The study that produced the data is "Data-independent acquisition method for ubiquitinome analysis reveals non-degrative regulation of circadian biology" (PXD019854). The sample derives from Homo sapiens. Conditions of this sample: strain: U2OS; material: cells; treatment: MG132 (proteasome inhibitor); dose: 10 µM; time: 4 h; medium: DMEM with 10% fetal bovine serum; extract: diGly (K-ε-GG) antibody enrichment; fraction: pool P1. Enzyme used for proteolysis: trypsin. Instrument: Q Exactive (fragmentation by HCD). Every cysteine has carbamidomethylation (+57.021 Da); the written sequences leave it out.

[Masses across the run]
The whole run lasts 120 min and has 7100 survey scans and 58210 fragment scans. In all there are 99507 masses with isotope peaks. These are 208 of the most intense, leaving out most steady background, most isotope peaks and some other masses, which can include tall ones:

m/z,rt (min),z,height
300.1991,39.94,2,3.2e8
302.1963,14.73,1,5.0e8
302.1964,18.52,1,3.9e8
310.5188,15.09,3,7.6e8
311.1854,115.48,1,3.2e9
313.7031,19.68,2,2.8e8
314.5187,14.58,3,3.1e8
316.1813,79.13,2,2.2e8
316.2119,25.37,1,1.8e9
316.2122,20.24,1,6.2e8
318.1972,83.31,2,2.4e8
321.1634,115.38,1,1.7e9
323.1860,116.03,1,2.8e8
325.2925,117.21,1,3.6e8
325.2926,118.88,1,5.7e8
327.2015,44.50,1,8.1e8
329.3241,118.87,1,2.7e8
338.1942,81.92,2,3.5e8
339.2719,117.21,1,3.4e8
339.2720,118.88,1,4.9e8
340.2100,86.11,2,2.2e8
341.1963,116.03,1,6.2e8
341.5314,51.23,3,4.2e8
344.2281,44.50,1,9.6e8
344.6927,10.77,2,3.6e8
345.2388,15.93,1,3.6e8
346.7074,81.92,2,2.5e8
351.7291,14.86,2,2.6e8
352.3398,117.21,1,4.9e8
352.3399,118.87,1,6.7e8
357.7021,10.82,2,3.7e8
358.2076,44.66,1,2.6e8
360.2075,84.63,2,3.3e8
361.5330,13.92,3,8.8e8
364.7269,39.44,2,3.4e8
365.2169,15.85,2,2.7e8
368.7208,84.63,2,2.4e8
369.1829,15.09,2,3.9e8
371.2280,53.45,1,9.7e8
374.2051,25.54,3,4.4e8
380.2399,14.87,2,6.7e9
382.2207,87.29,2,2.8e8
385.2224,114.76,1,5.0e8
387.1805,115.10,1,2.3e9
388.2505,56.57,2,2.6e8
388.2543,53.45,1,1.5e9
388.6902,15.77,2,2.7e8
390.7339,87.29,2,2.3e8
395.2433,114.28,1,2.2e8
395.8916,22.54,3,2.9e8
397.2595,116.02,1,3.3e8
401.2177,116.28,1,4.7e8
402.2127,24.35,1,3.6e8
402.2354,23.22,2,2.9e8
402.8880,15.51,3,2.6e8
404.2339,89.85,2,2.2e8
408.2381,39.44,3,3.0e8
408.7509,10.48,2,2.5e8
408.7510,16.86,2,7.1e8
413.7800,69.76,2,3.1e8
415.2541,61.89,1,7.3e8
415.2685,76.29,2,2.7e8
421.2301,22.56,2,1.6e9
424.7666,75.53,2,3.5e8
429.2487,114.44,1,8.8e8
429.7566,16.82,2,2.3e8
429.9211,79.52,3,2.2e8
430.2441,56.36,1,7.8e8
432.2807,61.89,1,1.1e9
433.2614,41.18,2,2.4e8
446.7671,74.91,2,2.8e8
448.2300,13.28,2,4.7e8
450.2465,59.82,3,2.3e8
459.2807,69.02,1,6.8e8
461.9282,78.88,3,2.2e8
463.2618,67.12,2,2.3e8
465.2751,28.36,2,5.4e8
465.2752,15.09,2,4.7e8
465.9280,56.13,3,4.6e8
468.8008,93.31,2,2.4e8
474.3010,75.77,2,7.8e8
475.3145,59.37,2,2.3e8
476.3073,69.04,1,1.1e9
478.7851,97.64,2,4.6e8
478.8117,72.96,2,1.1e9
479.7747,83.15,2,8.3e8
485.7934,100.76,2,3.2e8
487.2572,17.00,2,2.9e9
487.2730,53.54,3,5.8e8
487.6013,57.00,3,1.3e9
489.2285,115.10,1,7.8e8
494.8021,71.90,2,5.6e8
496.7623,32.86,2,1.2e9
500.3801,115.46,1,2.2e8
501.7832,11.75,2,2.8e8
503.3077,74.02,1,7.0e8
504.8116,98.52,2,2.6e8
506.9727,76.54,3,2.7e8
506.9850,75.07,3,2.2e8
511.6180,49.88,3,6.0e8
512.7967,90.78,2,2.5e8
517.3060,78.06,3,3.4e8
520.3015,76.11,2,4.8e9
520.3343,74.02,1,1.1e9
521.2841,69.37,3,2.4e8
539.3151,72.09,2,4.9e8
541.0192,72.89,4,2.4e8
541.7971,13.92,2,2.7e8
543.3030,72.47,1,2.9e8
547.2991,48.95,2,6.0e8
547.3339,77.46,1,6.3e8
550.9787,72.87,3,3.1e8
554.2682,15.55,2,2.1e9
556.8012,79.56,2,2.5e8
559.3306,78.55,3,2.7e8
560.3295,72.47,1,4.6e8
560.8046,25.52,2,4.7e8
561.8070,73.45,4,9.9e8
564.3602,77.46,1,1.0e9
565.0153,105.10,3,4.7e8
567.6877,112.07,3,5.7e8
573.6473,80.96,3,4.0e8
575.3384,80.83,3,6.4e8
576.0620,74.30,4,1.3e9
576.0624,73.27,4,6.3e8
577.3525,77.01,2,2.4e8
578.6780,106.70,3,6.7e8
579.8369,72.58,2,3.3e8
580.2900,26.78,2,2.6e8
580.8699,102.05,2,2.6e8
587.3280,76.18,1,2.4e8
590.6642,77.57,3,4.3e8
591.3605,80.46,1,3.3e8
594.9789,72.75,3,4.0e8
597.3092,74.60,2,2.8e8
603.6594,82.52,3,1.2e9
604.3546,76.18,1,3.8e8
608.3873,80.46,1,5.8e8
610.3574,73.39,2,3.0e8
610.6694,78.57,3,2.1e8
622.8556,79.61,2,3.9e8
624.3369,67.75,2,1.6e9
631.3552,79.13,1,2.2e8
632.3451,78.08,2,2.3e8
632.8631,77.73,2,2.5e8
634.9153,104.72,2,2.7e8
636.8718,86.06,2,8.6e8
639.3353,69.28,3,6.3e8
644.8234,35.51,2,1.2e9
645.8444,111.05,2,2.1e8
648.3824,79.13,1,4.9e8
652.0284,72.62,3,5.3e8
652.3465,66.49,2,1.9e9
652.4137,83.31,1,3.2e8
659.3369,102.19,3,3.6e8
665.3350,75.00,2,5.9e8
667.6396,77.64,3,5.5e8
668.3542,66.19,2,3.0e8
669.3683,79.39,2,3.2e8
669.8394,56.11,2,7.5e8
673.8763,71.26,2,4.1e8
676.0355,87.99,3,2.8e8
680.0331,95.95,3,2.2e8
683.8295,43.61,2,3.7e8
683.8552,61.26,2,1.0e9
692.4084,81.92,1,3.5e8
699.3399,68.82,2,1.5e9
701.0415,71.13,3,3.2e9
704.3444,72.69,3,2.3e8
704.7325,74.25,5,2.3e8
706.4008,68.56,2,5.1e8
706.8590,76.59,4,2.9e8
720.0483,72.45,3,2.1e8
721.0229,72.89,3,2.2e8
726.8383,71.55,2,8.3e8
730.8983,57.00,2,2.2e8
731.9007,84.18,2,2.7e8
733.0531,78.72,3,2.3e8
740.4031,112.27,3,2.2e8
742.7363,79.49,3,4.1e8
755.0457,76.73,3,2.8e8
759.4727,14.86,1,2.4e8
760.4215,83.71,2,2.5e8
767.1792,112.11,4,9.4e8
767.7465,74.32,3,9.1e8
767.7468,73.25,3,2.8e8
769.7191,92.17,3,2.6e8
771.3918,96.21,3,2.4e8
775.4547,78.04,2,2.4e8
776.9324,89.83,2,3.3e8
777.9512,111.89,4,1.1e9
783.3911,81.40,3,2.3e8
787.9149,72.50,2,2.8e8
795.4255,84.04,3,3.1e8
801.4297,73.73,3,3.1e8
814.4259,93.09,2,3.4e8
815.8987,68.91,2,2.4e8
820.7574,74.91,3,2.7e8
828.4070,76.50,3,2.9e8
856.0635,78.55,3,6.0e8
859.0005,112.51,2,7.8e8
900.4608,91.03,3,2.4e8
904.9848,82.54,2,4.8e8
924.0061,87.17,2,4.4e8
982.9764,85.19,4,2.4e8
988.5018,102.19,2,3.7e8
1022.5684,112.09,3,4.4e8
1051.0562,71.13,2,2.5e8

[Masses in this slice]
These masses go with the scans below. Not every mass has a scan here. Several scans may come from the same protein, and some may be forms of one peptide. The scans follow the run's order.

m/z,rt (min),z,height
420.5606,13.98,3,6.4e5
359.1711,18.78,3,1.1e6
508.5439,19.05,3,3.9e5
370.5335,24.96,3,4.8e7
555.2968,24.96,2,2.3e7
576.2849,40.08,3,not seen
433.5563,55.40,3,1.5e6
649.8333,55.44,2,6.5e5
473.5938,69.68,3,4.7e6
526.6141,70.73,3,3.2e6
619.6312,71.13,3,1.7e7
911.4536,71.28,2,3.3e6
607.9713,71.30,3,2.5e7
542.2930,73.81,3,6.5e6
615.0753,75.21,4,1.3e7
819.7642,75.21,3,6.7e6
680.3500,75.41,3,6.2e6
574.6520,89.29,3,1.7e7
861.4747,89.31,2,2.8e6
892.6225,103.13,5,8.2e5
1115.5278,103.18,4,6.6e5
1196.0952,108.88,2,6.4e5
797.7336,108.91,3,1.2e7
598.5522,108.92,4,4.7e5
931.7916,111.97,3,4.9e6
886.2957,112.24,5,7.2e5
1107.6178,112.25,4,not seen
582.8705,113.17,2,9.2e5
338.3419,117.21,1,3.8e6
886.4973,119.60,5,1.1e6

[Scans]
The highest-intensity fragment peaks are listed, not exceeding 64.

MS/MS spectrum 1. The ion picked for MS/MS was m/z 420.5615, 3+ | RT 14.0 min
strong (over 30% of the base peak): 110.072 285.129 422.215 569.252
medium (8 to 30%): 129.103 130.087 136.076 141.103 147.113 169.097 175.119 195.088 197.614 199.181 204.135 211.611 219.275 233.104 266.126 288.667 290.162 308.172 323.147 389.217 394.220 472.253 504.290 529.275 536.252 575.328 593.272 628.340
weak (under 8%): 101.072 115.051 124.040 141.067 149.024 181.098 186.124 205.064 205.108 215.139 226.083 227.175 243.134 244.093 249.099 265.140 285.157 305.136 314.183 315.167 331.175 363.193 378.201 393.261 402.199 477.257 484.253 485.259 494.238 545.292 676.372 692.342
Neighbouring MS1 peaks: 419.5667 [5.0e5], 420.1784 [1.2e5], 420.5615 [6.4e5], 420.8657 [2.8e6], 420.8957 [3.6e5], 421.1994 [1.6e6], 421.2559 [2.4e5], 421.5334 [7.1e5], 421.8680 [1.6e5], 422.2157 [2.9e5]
Best candidate: IIENNTASK[GG]R (highly likely)
Fragment annotation:
175.119 y(1)
504.290 y(3)
575.328 y(4)
676.372 y(5)
227.175 b(2)
199.181 a(2)

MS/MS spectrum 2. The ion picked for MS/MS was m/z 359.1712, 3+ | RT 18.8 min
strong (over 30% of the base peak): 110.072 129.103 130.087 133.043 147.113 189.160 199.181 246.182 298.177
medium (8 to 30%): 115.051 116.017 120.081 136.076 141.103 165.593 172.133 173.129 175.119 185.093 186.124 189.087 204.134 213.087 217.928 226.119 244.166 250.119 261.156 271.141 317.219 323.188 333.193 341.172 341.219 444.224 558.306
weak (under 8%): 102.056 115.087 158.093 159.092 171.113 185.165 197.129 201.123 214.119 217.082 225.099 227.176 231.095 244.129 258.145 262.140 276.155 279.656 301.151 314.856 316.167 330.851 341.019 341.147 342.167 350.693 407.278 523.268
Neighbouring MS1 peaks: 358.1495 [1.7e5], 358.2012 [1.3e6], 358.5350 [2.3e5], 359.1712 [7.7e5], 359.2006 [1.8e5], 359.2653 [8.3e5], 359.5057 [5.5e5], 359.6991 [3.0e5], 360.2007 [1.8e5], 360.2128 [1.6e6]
Best candidate: DK[GG]CPQWK (about even)
Fragment annotation:
147.113 y(1)
333.193 y(2)
558.306 y(4)
279.656 y(4)^2
129.103 y(1)-18
130.087 y(1)-17
316.167 y(2)-17
444.224 y(3)-17
271.141 y(4)-17^2
341.147 b(2)-17
133.043 C(cam) immonium
159.092 W immonium

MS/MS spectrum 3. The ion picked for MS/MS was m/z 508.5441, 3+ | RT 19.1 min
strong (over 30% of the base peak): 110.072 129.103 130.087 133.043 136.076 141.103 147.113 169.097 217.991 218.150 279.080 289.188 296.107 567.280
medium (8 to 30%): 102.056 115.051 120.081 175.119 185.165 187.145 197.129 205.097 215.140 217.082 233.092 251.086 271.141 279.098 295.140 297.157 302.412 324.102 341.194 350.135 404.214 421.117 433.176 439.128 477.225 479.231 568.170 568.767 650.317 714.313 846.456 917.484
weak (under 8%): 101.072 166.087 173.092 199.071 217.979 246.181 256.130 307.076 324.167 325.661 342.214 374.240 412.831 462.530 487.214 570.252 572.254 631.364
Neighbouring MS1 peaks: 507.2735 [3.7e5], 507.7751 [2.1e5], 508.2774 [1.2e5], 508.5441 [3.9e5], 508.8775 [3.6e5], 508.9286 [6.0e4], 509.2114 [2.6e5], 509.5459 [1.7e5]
Best candidate: CYDEK[GG]M[Oxidation]YDAAK (almost certain)
Fragment annotation:
147.113 y(1)
218.150 y(2)
289.188 y(3)
404.214 y(4)
567.280 y(5)
714.313 y(6)
324.102 b(2)
439.128 b(3)
568.170 b(4)
129.103 y(1)-18
130.087 y(1)-17
650.317 y(6)-64
421.117 b(3)-18
133.043 a(1)
296.107 a(2)
487.214 precursor-64^3
279.098 int(YD)
350.135 int(YDA)
102.056 E immonium
136.076 Y immonium

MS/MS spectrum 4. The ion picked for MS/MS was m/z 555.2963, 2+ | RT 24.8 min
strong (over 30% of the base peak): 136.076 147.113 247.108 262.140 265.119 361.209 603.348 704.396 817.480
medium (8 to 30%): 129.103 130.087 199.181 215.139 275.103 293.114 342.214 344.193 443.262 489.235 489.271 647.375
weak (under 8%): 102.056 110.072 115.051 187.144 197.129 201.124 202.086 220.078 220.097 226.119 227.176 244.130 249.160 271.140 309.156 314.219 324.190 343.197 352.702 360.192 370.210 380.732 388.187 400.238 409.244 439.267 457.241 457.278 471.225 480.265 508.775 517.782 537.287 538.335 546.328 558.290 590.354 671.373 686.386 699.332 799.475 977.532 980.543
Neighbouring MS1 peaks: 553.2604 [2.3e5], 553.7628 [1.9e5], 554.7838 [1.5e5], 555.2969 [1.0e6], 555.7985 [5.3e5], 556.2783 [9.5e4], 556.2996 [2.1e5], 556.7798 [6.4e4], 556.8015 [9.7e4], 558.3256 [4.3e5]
Best candidate: EYLTK[GG]VDK (almost certain)
Fragment annotation:
147.113 y(1)
262.140 y(2)
361.209 y(3)
603.348 y(4)
704.396 y(5)
352.702 y(5)^2
817.480 y(6)
409.244 y(6)^2
980.543 y(7)
293.114 b(2)
129.103 y(1)-18
130.087 y(1)-17
244.130 y(2)-18
343.197 y(3)-18
686.386 y(5)-18
799.475 y(6)-18
400.238 y(6)-18^2
275.103 b(2)-18
388.187 b(3)-18
489.235 b(4)-18
102.056 a(1)
265.119 a(2)
187.144 int(LT-28)
197.129 int(LT-18)
215.139 int(LT)
314.219 int(K[GG]V-28)
342.214 int(K[GG]V)
344.193 int(TK[GG])
439.267 int(LTK[GG]-18)
443.262 int(TK[GG]V)
457.241 int(K[GG]VD)
457.278 int(LTK[GG])
558.290 int(TK[GG]VD)
136.076 Y immonium

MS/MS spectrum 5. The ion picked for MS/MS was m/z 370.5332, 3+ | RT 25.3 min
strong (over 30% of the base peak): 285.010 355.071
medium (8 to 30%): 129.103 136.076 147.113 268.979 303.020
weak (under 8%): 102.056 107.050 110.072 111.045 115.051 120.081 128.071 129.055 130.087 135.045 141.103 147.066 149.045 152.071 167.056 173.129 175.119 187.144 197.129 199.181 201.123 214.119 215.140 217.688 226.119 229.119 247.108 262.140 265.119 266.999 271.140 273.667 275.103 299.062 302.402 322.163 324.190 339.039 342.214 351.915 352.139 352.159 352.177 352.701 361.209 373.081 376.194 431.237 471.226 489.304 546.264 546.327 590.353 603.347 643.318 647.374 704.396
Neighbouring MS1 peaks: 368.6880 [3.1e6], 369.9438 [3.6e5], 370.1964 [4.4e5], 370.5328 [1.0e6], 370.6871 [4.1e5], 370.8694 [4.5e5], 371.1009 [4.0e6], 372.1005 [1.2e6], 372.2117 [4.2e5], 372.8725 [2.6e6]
The same neutral mass as scan 4, at another charge and at about the same time. The peaks in common include scan 4's y(1), y(2), y(3), y(4), y(5) and y(5)^2.
Best candidate: EYLTK[GG]VDK (highly likely)
Fragment annotation:
147.113 y(1)
262.140 y(2)
361.209 y(3)
603.347 y(4)
704.396 y(5)
352.701 y(5)^2
129.103 y(1)-18
130.087 y(1)-17
275.103 b(2)-18
102.056 a(1)
265.119 a(2)
136.076 Y immonium

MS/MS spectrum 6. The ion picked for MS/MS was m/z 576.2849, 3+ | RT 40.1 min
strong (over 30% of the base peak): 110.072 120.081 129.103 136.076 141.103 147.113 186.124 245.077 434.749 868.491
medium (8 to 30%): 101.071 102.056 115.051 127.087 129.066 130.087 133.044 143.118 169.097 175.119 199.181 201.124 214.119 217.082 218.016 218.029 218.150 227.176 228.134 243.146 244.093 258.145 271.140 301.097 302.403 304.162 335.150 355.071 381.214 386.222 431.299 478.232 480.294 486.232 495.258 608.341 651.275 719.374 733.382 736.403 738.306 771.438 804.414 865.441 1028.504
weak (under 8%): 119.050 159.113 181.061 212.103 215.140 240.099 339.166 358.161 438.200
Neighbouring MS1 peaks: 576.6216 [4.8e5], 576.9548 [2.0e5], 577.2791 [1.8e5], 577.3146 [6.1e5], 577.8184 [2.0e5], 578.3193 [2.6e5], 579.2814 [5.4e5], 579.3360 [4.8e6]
Best candidate: NVK[GG]NEYEQLNYAK (almost certain)
Fragment annotation:
147.113 y(1)
218.150 y(2)
381.214 y(3)
495.258 y(4)
608.341 y(5)
736.403 y(6)
865.441 y(7)
1028.504 y(8)
214.119 b(2)
129.103 y(1)-18
130.087 y(1)-17
201.124 y(2)-17
478.232 y(4)-17
719.374 y(6)-17
186.124 a(2)
486.232 int(K[GG]NE)
101.071 Q immonium
102.056 E immonium
136.076 Y immonium

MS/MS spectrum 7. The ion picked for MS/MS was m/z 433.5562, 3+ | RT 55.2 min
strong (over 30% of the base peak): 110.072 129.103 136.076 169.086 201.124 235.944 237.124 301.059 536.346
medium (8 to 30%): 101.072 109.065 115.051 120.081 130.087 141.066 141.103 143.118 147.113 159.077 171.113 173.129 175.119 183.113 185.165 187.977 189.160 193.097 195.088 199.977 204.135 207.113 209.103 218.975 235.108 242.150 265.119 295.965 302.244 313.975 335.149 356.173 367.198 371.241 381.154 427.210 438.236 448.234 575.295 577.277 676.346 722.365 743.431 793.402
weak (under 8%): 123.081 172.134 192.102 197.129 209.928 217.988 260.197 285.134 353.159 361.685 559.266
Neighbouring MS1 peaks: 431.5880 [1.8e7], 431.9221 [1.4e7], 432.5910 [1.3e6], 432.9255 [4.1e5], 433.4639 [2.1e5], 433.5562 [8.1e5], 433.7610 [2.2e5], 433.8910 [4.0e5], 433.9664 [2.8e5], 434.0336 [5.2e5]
Best candidate: TYAGLAFHAYGK (almost certain)
Fragment annotation:
147.113 y(1)
204.135 y(2)
367.198 y(3)
438.236 y(4)
575.295 y(5)
722.365 y(6)
361.685 y(6)^2
793.402 y(7)
265.119 b(2)
129.103 y(1)-18
130.087 y(1)-17
237.124 a(2)
242.150 int(AGL)
356.173 int(AFH)
427.210 int(AFHA)
110.072 H immonium
120.081 F immonium
136.076 Y immonium

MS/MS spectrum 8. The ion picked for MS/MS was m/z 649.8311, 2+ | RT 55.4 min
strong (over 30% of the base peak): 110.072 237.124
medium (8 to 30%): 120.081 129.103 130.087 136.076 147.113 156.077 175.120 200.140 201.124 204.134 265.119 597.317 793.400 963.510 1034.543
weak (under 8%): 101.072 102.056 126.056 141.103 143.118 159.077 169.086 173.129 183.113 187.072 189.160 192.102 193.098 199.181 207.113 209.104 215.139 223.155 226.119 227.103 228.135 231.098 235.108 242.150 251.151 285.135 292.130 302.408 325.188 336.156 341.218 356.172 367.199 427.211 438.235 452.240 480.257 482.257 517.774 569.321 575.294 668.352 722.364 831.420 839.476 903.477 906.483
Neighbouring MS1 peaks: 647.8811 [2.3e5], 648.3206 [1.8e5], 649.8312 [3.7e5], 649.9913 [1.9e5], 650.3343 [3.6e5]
Same neutral mass as scan 7, in a different charge state and at about the same time. Recurring here: scan 7's b(2), y(1), y(2), y(3), y(4), y(5), y(6) and y(7).
Best candidate: TYAGLAFHAYGK (almost certain)
Fragment annotation:
147.113 y(1)
204.134 y(2)
367.199 y(3)
438.235 y(4)
575.294 y(5)
722.364 y(6)
793.400 y(7)
906.483 y(8)
963.510 y(9)
482.257 y(9)^2
1034.543 y(10)
517.774 y(10)^2
265.119 b(2)
336.156 b(3)
129.103 y(1)-18
130.087 y(1)-17
237.124 a(2)
207.113 int(YA-28)
209.104 int(HA)
235.108 int(YA)
242.150 int(AGL)
285.135 int(FH)
292.130 int(YAG)
356.172 int(AFH)
427.211 int(AFHA)
110.072 H immonium
120.081 F immonium
136.076 Y immonium

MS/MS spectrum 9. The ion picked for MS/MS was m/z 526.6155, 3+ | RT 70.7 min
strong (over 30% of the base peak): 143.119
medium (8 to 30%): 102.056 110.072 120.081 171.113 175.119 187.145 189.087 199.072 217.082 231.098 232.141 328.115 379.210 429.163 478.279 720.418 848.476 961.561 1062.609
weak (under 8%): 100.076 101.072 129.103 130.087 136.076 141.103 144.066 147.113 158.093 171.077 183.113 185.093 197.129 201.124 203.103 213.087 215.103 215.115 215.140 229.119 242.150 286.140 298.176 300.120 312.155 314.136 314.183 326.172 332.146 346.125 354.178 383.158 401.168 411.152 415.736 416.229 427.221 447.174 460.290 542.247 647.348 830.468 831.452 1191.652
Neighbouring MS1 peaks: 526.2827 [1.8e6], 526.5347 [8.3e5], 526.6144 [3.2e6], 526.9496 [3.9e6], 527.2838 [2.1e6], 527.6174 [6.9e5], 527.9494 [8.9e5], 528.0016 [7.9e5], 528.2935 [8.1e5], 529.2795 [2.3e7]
Best candidate: AVDTETLQK[GG]VFGR (almost certain)
Fragment annotation:
175.119 y(1)
232.141 y(2)
379.210 y(3)
478.279 y(4)
720.418 y(5)
848.476 y(6)
961.561 y(7)
1062.609 y(8)
1191.652 y(9)
171.113 b(2)
286.140 b(3)
158.093 y(1)-17
215.115 y(2)-17
831.452 y(6)-17
416.229 y(6)-17^2
143.119 a(2)
187.145 int(TL-28)
189.087 int(DT-28)
197.129 int(TL-18)
199.072 int(DT-18)
203.103 int(TE-28)
213.087 int(TE-18)
215.103 int(VD)
215.140 int(TL)
217.082 int(DT)
231.098 int(TE)
242.150 int(LQ)
314.136 int(TET-18)
328.115 int(DTE-18)
332.146 int(TET)
346.125 int(DTE)
447.174 int(DTET)
101.072 Q immonium
102.056 E immonium
120.081 F immonium

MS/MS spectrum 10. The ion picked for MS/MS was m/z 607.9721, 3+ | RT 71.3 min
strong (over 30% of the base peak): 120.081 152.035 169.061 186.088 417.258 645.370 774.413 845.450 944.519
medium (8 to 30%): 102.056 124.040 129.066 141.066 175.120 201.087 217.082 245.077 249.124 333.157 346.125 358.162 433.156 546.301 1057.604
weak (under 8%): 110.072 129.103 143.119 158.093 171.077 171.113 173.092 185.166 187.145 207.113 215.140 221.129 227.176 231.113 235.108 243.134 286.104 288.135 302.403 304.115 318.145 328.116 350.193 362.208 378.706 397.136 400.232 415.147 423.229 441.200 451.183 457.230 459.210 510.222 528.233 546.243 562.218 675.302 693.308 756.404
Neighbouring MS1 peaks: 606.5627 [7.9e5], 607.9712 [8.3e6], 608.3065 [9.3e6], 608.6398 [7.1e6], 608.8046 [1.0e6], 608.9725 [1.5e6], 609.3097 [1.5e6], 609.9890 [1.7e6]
Best candidate: GQFSTDELVAEVEK[GG]R (almost certain)
Fragment annotation:
175.120 y(1)
417.258 y(2)
546.301 y(3)
645.370 y(4)
774.413 y(5)
845.450 y(6)
423.229 y(6)^2
944.519 y(7)
1057.604 y(8)
186.088 b(2)
333.157 b(3)
400.232 y(2)-17
756.404 y(5)-18
378.706 y(5)-18^2
169.061 b(2)-17
158.093 a(2)
143.119 int(VA-28)
171.113 int(VA)
173.092 int(AE-28)
201.087 int(AE)
207.113 int(FS-28)
215.140 int(EL-28)
217.082 int(TD)
235.108 int(FS)
243.134 int(EL)
245.077 int(DE)
286.104 int(STD-18)
304.115 int(STD)
328.116 int(TDE-18)
346.125 int(TDE)
358.162 int(DEL)
433.156 int(STDE)
451.183 int(FSTD)
457.230 int(DELV)
459.210 int(TDEL)
102.056 E immonium
120.081 F immonium

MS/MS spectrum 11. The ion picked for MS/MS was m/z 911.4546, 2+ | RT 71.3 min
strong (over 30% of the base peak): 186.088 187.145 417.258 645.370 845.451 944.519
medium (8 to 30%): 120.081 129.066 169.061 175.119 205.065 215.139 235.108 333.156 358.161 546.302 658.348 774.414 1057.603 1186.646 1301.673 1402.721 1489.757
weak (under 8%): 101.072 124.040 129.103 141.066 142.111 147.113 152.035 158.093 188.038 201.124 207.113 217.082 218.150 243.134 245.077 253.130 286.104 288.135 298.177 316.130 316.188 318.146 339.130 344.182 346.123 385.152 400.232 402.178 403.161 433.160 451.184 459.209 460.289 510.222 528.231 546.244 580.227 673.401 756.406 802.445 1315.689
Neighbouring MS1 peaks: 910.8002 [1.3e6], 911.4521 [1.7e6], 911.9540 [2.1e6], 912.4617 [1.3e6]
The same neutral mass as scan 10, in a different charge state and at about the same time. The peaks in common include that scan's y(1), y(2), y(3), y(4), y(5), y(6), y(7) and y(8).
Best candidate: GQFSTDELVAEVEK[GG]R (almost certain)
Fragment annotation:
175.119 y(1)
417.258 y(2)
546.302 y(3)
645.370 y(4)
774.414 y(5)
845.451 y(6)
944.519 y(7)
1057.603 y(8)
1186.646 y(9)
1301.673 y(10)
1402.721 y(11)
1489.757 y(12)
186.088 b(2)
333.156 b(3)
400.232 y(2)-17
756.406 y(5)-18
169.061 b(2)-17
316.130 b(3)-17
402.178 b(4)-18
403.161 b(4)-17
158.093 a(2)
207.113 int(FS-28)
215.139 int(EL-28)
217.082 int(TD)
235.108 int(FS)
243.134 int(EL)
245.077 int(DE)
346.123 int(TDE)
358.161 int(DEL)
433.160 int(STDE)
451.184 int(FSTD)
459.209 int(TDEL)
101.072 Q immonium
120.081 F immonium

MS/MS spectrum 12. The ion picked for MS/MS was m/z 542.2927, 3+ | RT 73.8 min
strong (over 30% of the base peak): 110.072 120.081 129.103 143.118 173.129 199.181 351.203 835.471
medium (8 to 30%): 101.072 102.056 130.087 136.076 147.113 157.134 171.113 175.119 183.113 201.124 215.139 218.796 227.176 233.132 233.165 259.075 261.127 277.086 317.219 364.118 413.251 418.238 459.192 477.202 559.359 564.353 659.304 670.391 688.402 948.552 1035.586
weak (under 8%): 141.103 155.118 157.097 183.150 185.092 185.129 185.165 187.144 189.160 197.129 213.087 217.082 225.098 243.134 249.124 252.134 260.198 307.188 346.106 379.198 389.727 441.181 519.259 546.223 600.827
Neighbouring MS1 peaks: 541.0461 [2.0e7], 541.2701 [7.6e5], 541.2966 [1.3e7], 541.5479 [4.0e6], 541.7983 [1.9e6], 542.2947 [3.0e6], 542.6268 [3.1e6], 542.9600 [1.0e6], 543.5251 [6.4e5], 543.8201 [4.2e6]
Best candidate: LSEM[Oxidation]LSLFEK[GG]GLK (almost certain)
Fragment annotation:
147.113 y(1)
260.198 y(2)
317.219 y(3)
559.359 y(4)
688.402 y(5)
835.471 y(6)
418.238 y(6)^2
948.552 y(7)
1035.586 y(8)
201.124 b(2)
477.202 b(4)
129.103 y(1)-18
130.087 y(1)-17
670.391 y(5)-18
183.113 b(2)-18
459.192 b(4)-18
659.304 b(6)-18
173.129 a(2)
143.118 int(GL-28)
171.113 int(GL)
217.082 int(SE)
233.132 int(M[Oxidation]L-28)
259.075 int(EM[Oxidation]-18)
261.127 int(M[Oxidation]L)
277.086 int(EM[Oxidation])
346.106 int(SEM[Oxidation]-18)
364.118 int(SEM[Oxidation])
413.251 int(K[GG]GL)
519.259 int(FEK[GG])
102.056 E immonium
120.081 F immonium

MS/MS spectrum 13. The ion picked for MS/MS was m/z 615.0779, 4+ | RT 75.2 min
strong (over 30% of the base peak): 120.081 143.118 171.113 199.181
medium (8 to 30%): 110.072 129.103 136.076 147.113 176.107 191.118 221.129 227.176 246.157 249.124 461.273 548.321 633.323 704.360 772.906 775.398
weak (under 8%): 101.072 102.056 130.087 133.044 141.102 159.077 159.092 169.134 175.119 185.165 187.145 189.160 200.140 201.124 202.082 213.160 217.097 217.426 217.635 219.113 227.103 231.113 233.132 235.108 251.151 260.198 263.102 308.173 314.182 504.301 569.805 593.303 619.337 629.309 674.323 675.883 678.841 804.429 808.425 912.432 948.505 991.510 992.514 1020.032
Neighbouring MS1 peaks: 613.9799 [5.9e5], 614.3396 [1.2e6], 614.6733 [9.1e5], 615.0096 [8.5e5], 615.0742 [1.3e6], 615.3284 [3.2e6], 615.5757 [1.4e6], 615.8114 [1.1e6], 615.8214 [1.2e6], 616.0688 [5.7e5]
Best candidate: VAFTGSTEVGHLIQK[GG]AAGDSNLK (highly likely)
Fragment annotation:
147.113 y(1)
260.198 y(2)
461.273 y(4)
633.323 y(6)
704.360 y(7)
775.398 y(8)
1020.032 y(19)^2
171.113 b(2)
129.103 y(1)-18
130.087 y(1)-17
143.118 a(2)
159.077 int(TG)
191.118 int(AF-28)
199.181 int(LI-28)
202.082 int(SN)
219.113 int(AF)
221.129 int(FT-28)
227.176 int(LI)
231.113 int(FT-18)
249.124 int(FT)
251.151 int(HL)
308.173 int(GHL)
314.182 int(K[GG]A)
101.072 Q immonium
102.056 E immonium
110.072 H immonium
120.081 F immonium

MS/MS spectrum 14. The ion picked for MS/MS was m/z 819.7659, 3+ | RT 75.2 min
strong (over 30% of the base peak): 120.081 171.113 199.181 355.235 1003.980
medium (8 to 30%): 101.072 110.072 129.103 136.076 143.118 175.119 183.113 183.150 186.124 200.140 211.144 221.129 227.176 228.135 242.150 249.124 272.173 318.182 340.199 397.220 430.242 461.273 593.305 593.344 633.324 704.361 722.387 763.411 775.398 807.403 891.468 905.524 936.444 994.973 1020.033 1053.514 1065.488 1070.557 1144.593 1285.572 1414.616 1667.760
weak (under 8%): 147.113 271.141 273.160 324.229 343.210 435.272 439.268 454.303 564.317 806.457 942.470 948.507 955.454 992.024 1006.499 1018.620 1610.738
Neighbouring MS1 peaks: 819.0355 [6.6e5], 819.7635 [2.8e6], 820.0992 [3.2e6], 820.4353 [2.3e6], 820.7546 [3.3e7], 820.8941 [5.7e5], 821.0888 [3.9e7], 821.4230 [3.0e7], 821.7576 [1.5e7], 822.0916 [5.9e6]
Same neutral mass as scan 13, at another charge and at about the same time. The peaks in common include scan 13's b(2), y(1), y(4), y(6), y(7), y(8) and y(19)^2.
Best candidate: VAFTGSTEVGHLIQK[GG]AAGDSNLK (highly likely)
Fragment annotation:
147.113 y(1)
461.273 y(4)
633.324 y(6)
704.361 y(7)
775.398 y(8)
1020.033 y(19)^2
1070.557 y(20)^2
171.113 b(2)
318.182 b(3)
129.103 y(1)-18
143.118 a(2)
355.235 int(LIQ)
101.072 Q immonium
110.072 H immonium
120.081 F immonium
Probably mixed in: LGVGAATHVVIYDASDQGLYSAPR (3+), giving y(1) 175.119, y(2) 272.173, y(3) 343.210, y(4) 430.242, y(5) 593.305, y(7) 763.411, b(9) 806.457, y(8) 891.468, b(10) 905.524, y(9) 1006.499

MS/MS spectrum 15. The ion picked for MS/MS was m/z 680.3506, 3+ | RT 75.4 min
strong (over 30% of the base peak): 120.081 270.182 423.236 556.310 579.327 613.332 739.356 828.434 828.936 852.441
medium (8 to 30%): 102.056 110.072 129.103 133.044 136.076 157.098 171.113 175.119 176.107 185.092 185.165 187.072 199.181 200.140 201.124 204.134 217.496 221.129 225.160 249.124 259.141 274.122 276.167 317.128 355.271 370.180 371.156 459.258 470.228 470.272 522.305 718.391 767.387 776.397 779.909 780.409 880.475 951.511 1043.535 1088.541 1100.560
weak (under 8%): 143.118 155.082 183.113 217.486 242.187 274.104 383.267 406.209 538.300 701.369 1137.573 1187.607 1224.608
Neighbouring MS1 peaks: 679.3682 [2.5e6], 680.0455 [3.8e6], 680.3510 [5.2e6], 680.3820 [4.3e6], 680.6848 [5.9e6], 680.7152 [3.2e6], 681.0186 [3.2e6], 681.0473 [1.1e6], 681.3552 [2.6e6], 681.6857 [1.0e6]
Best candidate: FTK[GG]NLPSGEVLCGVFTR (almost certain)
Fragment annotation:
175.119 y(1)
276.167 y(2)
423.236 y(3)
522.305 y(4)
579.327 y(5)
739.356 y(6)
370.180 y(6)^2
852.441 y(7)
951.511 y(8)
1137.573 y(10)
1224.608 y(11)
249.124 b(2)
718.391 b(5)
1088.541 b(9)
1187.607 b(10)
259.141 y(2)-17
406.209 y(3)-17
701.369 b(5)-17
221.129 a(2)
129.103 int(GV-28)
157.098 int(GV)
185.092 int(PS)
187.072 int(GE)
274.104 int(SGE)
274.122 int(LC)
317.128 int(CGV)
371.156 int(PSGE)
470.228 int(PSGEV)
470.272 int(K[GG]NL)
102.056 E immonium
120.081 F immonium
133.044 C(cam) immonium

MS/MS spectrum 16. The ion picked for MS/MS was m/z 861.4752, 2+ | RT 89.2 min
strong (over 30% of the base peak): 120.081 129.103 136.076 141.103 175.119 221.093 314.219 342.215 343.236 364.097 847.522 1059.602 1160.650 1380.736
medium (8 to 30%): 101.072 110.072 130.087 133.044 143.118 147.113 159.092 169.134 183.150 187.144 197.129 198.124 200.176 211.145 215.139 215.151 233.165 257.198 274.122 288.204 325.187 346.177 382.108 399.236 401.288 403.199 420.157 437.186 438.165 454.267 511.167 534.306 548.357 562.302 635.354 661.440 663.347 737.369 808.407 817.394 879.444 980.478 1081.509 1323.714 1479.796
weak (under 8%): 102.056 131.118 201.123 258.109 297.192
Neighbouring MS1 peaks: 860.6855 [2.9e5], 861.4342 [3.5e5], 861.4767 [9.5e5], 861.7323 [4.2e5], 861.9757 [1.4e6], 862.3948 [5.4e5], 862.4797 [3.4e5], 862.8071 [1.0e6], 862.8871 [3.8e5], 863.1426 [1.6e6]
Best candidate: K[GG]VGYTPDWIFLLR (almost certain)
Fragment annotation:
175.119 y(1)
288.204 y(2)
401.288 y(3)
548.357 y(4)
661.440 y(5)
847.522 y(6)
1059.602 y(8)
1160.650 y(9)
1323.714 y(10)
1380.736 y(11)
1479.796 y(12)
342.215 b(2)
399.236 b(3)
562.302 b(4)
663.347 b(5)
325.187 b(2)-17
215.151 a(1)
314.219 a(2)
534.306 a(4)
635.354 a(5)
221.093 int(GY)
120.081 F immonium
136.076 Y immonium
159.092 W immonium

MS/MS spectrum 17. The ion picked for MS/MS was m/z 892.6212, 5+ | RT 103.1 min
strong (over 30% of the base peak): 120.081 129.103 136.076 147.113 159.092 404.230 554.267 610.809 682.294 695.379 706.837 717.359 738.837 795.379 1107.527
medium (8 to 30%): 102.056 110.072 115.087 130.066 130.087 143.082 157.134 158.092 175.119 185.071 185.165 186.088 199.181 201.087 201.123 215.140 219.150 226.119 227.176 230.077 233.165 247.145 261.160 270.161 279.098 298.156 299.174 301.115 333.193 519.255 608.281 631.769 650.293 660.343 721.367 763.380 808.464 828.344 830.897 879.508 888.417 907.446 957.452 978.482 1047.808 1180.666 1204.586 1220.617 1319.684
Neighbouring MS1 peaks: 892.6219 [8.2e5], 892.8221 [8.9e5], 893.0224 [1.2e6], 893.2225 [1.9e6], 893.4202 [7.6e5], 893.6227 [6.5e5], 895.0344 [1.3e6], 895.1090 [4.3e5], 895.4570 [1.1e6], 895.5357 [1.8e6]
Best candidate: AAEQAHLWAELVFLYDKYEEYDNAIITM[Oxidation]M[Oxidation]NHPTDAWK (almost certain)
Fragment annotation:
147.113 y(1)
333.193 y(2)
404.230 y(3)
519.255 y(4)
717.359 y(6)
631.769 y(10)^2
682.294 y(11)^2
738.837 y(12)^2
795.379 y(13)^2
830.897 y(14)^2
143.082 b(2)
608.281 b(6)
721.367 b(7)
907.446 b(8)
978.482 b(9)
1107.527 b(10)
554.267 b(10)^2
1220.617 b(11)
610.809 b(11)^2
1319.684 b(12)
660.343 b(12)^2
957.452 b(24)^3
129.103 y(1)-18
130.087 y(1)-17
650.293 y(11)-64^2
706.837 y(12)-64^2
763.380 y(13)-64^2
115.087 a(2)
158.092 int(NA-28)
186.088 int(NA)
199.181 int(II-28)
201.087 int(AE)
215.140 int(IT)
219.150 int(VF-28)
227.176 int(II)
230.077 int(DN)
233.165 int(FL-28)
247.145 int(VF)
261.160 int(FL)
279.098 int(YD)
299.174 int(NAI)
301.115 int(DNA)
102.056 E immonium
110.072 H immonium
120.081 F immonium
136.076 Y immonium
159.092 W immonium

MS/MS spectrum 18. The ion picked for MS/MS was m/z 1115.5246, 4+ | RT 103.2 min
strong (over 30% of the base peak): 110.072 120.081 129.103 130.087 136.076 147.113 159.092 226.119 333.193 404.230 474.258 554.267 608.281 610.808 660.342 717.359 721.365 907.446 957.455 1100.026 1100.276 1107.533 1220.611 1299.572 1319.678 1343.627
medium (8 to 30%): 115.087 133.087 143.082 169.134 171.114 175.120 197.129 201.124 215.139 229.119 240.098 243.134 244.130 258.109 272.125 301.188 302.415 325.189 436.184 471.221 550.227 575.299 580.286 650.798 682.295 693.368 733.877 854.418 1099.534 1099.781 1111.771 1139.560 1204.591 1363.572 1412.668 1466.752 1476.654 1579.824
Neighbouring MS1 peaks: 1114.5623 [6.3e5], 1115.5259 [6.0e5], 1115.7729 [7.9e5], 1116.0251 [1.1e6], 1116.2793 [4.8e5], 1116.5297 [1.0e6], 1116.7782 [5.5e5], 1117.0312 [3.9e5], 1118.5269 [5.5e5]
The same neutral mass as scan 17, in a different charge state and at about the same time. Shared peaks include that scan's b(12), b(12)^2, b(24)^3, y(1), y(2), y(3), y(6) and y(11)^2.
Best candidate: AAEQAHLWAELVFLYDKYEEYDNAIITM[Oxidation]M[Oxidation]NHPTDAWK (almost certain)
Fragment annotation:
147.113 y(1)
333.193 y(2)
404.230 y(3)
717.359 y(6)
854.418 y(7)
1363.572 y(11)
682.295 y(11)^2
1476.654 y(12)
143.082 b(2)
272.125 b(3)
471.221 b(5)
608.281 b(6)
721.365 b(7)
907.446 b(8)
1107.533 b(10)
554.267 b(10)^2
1220.611 b(11)
610.808 b(11)^2
1319.678 b(12)
660.342 b(12)^2
1466.752 b(13)
733.877 b(13)^2
1579.824 b(14)
1139.560 b(19)^2
957.455 b(24)^3
129.103 y(1)-18
130.087 y(1)-17
1412.668 y(12)-64
115.087 a(2)
244.130 a(3)
580.286 a(6)
693.368 a(7)
1099.534 precursor-64^4
197.129 int(IT-18)
215.139 int(IT)
240.098 int(EQ-18)
243.134 int(EL)
258.109 int(EQ)
110.072 H immonium
120.081 F immonium
136.076 Y immonium
159.092 W immonium
1099.781 precursor-64^4+i
1100.026 precursor-64^4+2i
1100.276 precursor-64^4+3i

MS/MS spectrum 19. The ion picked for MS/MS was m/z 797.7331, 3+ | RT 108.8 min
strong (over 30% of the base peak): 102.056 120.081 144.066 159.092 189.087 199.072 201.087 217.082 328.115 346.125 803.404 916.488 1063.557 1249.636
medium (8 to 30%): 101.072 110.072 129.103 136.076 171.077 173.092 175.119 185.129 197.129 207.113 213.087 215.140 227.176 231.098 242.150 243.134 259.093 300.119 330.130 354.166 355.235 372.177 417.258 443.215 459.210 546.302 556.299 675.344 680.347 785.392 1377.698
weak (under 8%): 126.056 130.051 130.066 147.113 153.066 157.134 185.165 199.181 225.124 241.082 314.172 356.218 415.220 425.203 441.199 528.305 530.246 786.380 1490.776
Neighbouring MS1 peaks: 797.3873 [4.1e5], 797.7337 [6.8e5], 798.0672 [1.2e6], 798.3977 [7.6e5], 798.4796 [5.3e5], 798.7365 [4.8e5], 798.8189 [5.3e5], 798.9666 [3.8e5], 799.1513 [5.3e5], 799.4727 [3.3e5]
Best candidate: DTELAEELLQWFLQEEK[GG]R (almost certain)
Fragment annotation:
175.119 y(1)
417.258 y(2)
546.302 y(3)
675.344 y(4)
803.404 y(5)
916.488 y(6)
1063.557 y(7)
1249.636 y(8)
1377.698 y(9)
1490.776 y(10)
217.082 b(2)
346.125 b(3)
459.210 b(4)
530.246 b(5)
785.392 y(5)-18
786.380 y(5)-17
680.347 y(9)-18^2
199.072 b(2)-18
328.115 b(3)-18
441.199 b(4)-18
189.087 a(2)
157.134 int(LA-28)
173.092 int(AE-28)
185.129 int(LA)
199.181 int(LL-28)
201.087 int(AE)
213.087 int(TE-18)
215.140 int(EL-28)
225.124 int(EL-18)
227.176 int(LL)
231.098 int(TE)
241.082 int(EE-18)
242.150 int(LQ)
243.134 int(EL)
259.093 int(EE)
314.172 int(ELA)
330.130 int(AEE)
354.166 int(EEL-18)
355.235 int(LLQ)
356.218 int(ELL)
372.177 int(EEL)
415.220 int(TELA)
443.215 int(ELAE)
101.072 Q immonium
102.056 E immonium
120.081 F immonium
159.092 W immonium

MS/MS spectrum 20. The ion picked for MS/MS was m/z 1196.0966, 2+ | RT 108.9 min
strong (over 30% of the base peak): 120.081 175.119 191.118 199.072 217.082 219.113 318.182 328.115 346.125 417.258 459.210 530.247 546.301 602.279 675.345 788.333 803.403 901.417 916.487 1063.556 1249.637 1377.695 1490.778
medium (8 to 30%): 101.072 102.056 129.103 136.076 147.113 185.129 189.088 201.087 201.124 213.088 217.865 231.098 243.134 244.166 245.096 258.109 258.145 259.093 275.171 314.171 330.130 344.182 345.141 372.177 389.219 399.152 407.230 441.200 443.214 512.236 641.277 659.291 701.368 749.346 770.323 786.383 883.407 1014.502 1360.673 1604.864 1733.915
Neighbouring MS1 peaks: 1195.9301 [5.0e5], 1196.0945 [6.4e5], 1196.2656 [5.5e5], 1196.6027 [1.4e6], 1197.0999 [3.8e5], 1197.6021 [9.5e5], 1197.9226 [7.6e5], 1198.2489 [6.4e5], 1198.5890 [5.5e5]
Same neutral mass as scan 19, at another charge and at about the same time. The peaks in common include scan 19's y(3), y(4), y(5), y(6), y(7), y(8), y(9) and y(10).
Best candidate: DTELAEELLQWFLQEEK[GG]R (almost certain)
Fragment annotation:
175.119 y(1)
417.258 y(2)
546.301 y(3)
675.345 y(4)
803.403 y(5)
916.487 y(6)
1063.556 y(7)
1249.637 y(8)
1377.695 y(9)
1490.778 y(10)
217.082 b(2)
346.125 b(3)
459.210 b(4)
530.247 b(5)
659.291 b(6)
788.333 b(7)
901.417 b(8)
1014.502 b(9)
786.383 y(5)-17
1360.673 y(9)-17
199.072 b(2)-18
328.115 b(3)-18
441.200 b(4)-18
512.236 b(5)-18
641.277 b(6)-18
770.323 b(7)-18
883.407 b(8)-18
189.088 a(2)
185.129 int(LA)
201.087 int(AE)
213.088 int(TE-18)
231.098 int(TE)
243.134 int(EL)
258.109 int(QE)
259.093 int(EE)
314.171 int(ELA)
330.130 int(AEE)
344.182 int(TEL)
372.177 int(EEL)
389.219 int(FLQ)
443.214 int(ELAE)
101.072 Q immonium
102.056 E immonium
120.081 F immonium

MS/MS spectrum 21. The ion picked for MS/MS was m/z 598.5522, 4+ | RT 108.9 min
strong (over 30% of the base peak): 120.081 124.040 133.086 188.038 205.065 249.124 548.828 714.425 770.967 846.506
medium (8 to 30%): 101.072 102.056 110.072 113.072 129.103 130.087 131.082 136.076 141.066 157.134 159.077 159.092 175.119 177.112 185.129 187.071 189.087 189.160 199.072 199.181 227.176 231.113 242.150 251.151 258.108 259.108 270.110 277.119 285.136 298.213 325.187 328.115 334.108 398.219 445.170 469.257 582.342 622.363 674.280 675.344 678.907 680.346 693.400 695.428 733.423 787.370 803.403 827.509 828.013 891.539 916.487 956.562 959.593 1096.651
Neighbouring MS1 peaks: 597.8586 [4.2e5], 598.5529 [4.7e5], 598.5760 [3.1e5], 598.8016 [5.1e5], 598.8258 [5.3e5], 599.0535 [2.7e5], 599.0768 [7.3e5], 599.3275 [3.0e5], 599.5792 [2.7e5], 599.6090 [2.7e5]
The same neutral mass as scan 20, in a different charge state and at about the same time. Recurring here: that scan's y(1), y(4), y(5) and y(6).
Best candidate: DTELAEELLQWFLQEEK[GG]R (about even)
Fragment annotation:
175.119 y(1)
675.344 y(4)
803.403 y(5)
916.487 y(6)
680.346 y(9)-18^2
199.072 b(2)-18
328.115 b(3)-18
189.087 a(2)
101.072 Q immonium
102.056 E immonium
120.081 F immonium
159.092 W immonium

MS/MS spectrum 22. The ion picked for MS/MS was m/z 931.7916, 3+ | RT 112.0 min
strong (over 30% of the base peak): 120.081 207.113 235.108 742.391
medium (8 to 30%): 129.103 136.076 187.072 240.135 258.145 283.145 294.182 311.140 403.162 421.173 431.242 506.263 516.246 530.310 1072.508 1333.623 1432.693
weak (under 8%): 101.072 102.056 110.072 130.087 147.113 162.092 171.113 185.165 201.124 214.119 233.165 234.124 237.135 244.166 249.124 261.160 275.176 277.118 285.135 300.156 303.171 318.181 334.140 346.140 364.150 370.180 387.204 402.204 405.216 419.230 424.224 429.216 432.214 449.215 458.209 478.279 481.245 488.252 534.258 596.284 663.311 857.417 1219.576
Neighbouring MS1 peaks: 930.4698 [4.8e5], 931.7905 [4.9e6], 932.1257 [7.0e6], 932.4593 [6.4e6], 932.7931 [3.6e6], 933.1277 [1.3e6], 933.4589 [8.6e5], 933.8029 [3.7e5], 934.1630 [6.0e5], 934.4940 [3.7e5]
Best candidate: SFEGLFYFLGSIVNFSQDPDVHFK (almost certain)
Fragment annotation:
147.113 y(1)
294.182 y(2)
431.242 y(3)
530.310 y(4)
742.391 y(6)
857.417 y(7)
429.216 y(7)^2
1072.508 y(9)
1219.576 y(10)
1333.623 y(11)
1432.693 y(12)
235.108 b(2)
364.150 b(3)
421.173 b(4)
534.258 b(5)
129.103 y(1)-18
130.087 y(1)-17
346.140 b(3)-18
403.162 b(4)-18
516.246 b(5)-18
663.311 b(6)-18
207.113 a(2)
506.263 a(5)
171.113 int(GL)
187.072 int(EG)
201.124 int(SI)
214.119 int(VN)
233.165 int(LF-28)
237.135 int(VH)
240.135 int(LGS-18)
249.124 int(FE-28)
258.145 int(LGS)
261.160 int(LF)
277.118 int(FE)
283.145 int(FY-28)
285.135 int(HF)
300.156 int(EGL)
311.140 int(FY)
318.181 int(GLF)
334.140 int(FEG)
405.216 int(FLGS)
424.224 int(LFY)
449.215 int(PDVH)
458.209 int(FYF)
481.245 int(GLFY)
596.284 int(PDVHF)
101.072 Q immonium
102.056 E immonium
110.072 H immonium
120.081 F immonium
136.076 Y immonium

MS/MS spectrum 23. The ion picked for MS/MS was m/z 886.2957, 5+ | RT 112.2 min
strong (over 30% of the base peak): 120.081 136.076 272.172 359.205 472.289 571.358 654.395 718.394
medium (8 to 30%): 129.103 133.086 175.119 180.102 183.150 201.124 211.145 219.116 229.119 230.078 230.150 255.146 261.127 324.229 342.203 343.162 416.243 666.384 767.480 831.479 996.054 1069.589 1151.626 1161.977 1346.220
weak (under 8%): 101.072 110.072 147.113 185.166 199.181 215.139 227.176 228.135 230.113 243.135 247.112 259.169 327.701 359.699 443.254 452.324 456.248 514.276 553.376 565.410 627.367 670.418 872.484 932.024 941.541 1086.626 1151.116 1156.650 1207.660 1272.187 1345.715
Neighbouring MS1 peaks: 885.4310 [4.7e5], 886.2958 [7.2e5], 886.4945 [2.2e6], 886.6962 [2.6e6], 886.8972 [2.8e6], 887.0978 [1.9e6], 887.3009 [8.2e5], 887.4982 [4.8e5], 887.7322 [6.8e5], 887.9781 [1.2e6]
Best candidate: DIITKVANVELYYRAIQFYLEFKPLLLNDLLM[Oxidation]VLSPR (almost certain)
Fragment annotation:
175.119 y(1)
272.172 y(2)
359.205 y(3)
472.289 y(4)
571.358 y(5)
718.394 y(6)
359.699 y(6)^2
831.479 y(7)
416.243 y(7)^2
229.119 b(2)
342.203 b(3)
443.254 b(4)
670.418 b(6)
932.024 b(16)^2
996.054 b(17)^2
1069.589 b(18)^2
1151.116 b(19)^2
1207.660 b(20)^2
1272.187 b(21)^2
1345.715 b(22)^2
1161.977 b(29)^3
255.146 y(2)-17
228.135 y(4)-17^2
654.395 y(6)-64
327.701 y(6)-64^2
767.480 y(7)-64
201.124 a(2)
183.150 int(PL-28)
199.181 int(II-28)
211.145 int(PL)
215.139 int(IT)
219.116 int(M[Oxidation]V-28)
227.176 int(II)
230.078 int(ND)
230.150 int(TK)
243.135 int(EL)
247.112 int(M[Oxidation]V)
261.127 int(LM[Oxidation])
324.229 int(PLL)
343.162 int(NVE)
452.324 int(KPLL)
456.248 int(NVEL)
666.384 int(PLLLND)
101.072 Q immonium
120.081 F immonium
136.076 Y immonium
1151.626 b(19)^2+i
1346.220 b(22)^2+i

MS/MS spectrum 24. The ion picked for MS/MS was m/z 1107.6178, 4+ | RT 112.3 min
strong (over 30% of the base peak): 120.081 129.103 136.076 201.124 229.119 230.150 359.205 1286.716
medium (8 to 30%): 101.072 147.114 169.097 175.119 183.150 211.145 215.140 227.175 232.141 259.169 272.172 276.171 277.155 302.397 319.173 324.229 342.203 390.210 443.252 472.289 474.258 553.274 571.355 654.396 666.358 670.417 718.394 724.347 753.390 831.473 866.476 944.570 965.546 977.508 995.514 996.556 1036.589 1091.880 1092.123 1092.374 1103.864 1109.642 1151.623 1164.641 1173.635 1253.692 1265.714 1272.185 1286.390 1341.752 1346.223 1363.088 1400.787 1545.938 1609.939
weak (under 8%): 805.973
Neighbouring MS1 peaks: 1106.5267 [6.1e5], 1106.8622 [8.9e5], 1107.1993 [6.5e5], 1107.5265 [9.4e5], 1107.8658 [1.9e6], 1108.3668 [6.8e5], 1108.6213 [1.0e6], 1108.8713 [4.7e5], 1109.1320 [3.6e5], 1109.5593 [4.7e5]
The same neutral mass as scan 23, in a different charge state and at about the same time. Recurring here: that scan's b(6), b(21)^2, y(1), y(2), y(3), y(4), y(6) and y(7).
Best candidate: DIITKVANVELYYRAIQFYLEFKPLLLNDLLM[Oxidation]VLSPR (highly likely)
Fragment annotation:
175.119 y(1)
272.172 y(2)
359.205 y(3)
472.289 y(4)
718.394 y(6)
831.473 y(7)
944.570 y(8)
1173.635 y(10)
1286.716 y(11)
1609.939 y(14)
229.119 b(2)
342.203 b(3)
443.252 b(4)
670.417 b(6)
1272.185 b(21)^2
654.396 y(6)-64
1109.642 y(10)-64
1545.938 y(14)-64
1341.752 b(12)-18
866.476 b(15)-18^2
201.124 a(2)
183.150 int(PL-28)
211.145 int(PL)
215.140 int(IT)
227.175 int(II)
230.150 int(TK)
276.171 int(FK)
277.155 int(LY)
324.229 int(PLL)
101.072 Q immonium
120.081 F immonium
136.076 Y immonium

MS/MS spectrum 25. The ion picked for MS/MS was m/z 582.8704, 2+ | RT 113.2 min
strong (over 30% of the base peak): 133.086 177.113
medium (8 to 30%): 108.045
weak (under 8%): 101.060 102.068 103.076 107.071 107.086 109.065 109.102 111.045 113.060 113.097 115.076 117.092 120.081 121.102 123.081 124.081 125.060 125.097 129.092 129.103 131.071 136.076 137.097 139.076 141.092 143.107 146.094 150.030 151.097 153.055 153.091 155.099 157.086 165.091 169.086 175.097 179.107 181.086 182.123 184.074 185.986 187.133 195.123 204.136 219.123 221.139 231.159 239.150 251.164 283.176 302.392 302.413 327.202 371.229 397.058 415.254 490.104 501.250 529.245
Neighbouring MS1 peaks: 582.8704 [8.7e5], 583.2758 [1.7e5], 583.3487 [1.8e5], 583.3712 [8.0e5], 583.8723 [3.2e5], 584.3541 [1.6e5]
Best candidate: unknown

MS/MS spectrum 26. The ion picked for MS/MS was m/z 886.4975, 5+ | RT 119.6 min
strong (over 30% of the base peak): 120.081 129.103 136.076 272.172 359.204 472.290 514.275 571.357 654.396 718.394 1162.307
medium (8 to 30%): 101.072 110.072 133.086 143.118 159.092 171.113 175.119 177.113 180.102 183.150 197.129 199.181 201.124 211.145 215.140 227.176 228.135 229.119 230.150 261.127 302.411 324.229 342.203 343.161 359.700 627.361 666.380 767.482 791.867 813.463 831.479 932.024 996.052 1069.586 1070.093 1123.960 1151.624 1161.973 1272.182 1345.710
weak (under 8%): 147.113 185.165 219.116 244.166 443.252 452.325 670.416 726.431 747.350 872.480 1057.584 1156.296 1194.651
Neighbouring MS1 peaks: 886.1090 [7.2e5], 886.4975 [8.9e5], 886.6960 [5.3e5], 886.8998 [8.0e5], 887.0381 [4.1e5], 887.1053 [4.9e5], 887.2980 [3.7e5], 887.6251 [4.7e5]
Best candidate: DIITKVANVELYYRAIQFYLEFKPLLLNDLLM[Oxidation]VLSPR with an M+1 precursor (highly likely)
Fragment annotation:
175.119 y(1)
272.172 y(2)
359.204 y(3)
472.290 y(4)
571.357 y(5)
718.394 y(6)
359.700 y(6)^2
831.479 y(7)
229.119 b(2)
342.203 b(3)
443.252 b(4)
670.416 b(6)
932.024 b(16)^2
996.052 b(17)^2
1069.586 b(18)^2
1272.182 b(21)^2
1345.710 b(22)^2
1161.973 b(29)^3
228.135 y(4)-17^2
654.396 y(6)-64
767.482 y(7)-64
813.463 y(7)-18
201.124 a(2)
143.118 int(VA-28)
171.113 int(VA)
183.150 int(PL-28)
197.129 int(IT-18)
199.181 int(II-28)
211.145 int(PL)
215.140 int(IT)
227.176 int(II)
230.150 int(TK)
261.127 int(LM[Oxidation])
324.229 int(PLL)
343.161 int(NVE)
452.325 int(KPLL)
666.380 int(PLLLND)
101.072 Q immonium
120.081 F immonium
136.076 Y immonium
1070.093 b(18)^2+i
1162.307 b(29)^3+i

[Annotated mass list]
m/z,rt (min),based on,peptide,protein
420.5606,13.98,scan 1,IIENNTASK[GG]R,DDX60
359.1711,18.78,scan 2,DK[GG]CPQWK (only a guess),"CLCN3, if the peptide is right"
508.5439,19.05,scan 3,CYDEK[GG]M[Oxidation]YDAAK,CLTC
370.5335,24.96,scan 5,EYLTK[GG]VDK,CLTC
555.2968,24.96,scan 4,EYLTK[GG]VDK,CLTC
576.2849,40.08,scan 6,NVK[GG]NEYEQLNYAK,FBXL5
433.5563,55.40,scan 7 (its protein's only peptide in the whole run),TYAGLAFHAYGK,SLC38A10 (rests on one peptide)
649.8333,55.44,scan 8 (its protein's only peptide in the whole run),TYAGLAFHAYGK,SLC38A10 (rests on one peptide)
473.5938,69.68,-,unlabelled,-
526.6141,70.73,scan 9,AVDTETLQK[GG]VFGR,DDX60
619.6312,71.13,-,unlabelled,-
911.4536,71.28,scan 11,GQFSTDELVAEVEK[GG]R,CLTC (or a close relative)
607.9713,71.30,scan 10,GQFSTDELVAEVEK[GG]R,CLTC (or a close relative)
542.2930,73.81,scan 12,LSEM[Oxidation]LSLFEK[GG]GLK,FBXL5
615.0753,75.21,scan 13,VAFTGSTEVGHLIQK[GG]AAGDSNLK,ALDH1B1
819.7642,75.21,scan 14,VAFTGSTEVGHLIQK[GG]AAGDSNLK,ALDH1B1
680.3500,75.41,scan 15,FTK[GG]NLPSGEVLCGVFTR,DDX60
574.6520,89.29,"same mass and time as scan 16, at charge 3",K[GG]VGYTPDWIFLLR,CLTC (or a close relative)
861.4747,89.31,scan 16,K[GG]VGYTPDWIFLLR,CLTC (or a close relative)
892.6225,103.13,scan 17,AAEQAHLWAELVFLYDKYEEYDNAIITM[Oxidation]M[Oxidation]NHPTDAWK,CLTC
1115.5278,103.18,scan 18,AAEQAHLWAELVFLYDKYEEYDNAIITM[Oxidation]M[Oxidation]NHPTDAWK,CLTC
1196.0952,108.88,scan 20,DTELAEELLQWFLQEEK[GG]R,CLTC
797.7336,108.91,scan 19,DTELAEELLQWFLQEEK[GG]R,CLTC
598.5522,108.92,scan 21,DTELAEELLQWFLQEEK[GG]R (uncertain),"CLTC, if the peptide is right"
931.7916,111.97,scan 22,SFEGLFYFLGSIVNFSQDPDVHFK,CLTC
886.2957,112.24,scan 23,DIITKVANVELYYRAIQFYLEFKPLLLNDLLM[Oxidation]VLSPR,CLTC
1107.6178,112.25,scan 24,DIITKVANVELYYRAIQFYLEFKPLLLNDLLM[Oxidation]VLSPR,CLTC
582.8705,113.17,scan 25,unlabelled,-
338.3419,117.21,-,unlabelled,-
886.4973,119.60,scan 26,DIITKVANVELYYRAIQFYLEFKPLLLNDLLM[Oxidation]VLSPR with an M+1 precursor,CLTC

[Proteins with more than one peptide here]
- Scans 1, 9 and 15: 3 peptides of Probable ATP-dependent RNA helicase DDX60 (DDX60, Q8IY21). These scans cover residues 832-848, 944-953 and 1231-1243 of its 1712 residues.
- Scans 3, 4, 5, 10, 11, 16, 17, 18, 19, 20, 22, 23, 24 and 26: 8 peptides of Clathrin heavy chain 1 (CLTC, Q00610). These scans cover residues 507-519, 707-730, 838-852, 1205-1215, 1351-1387, 1393-1429, 1546-1563 and 1605-1612 of its 1675 residues. 2 of the peptides could also come from a close relative. Scan 21 may belong here too.
- Scans 6 and 12: 2 peptides of F-box/LRR-repeat protein 5 (FBXL5, Q9UKA1). These scans cover residues 85-110 of its 691 residues.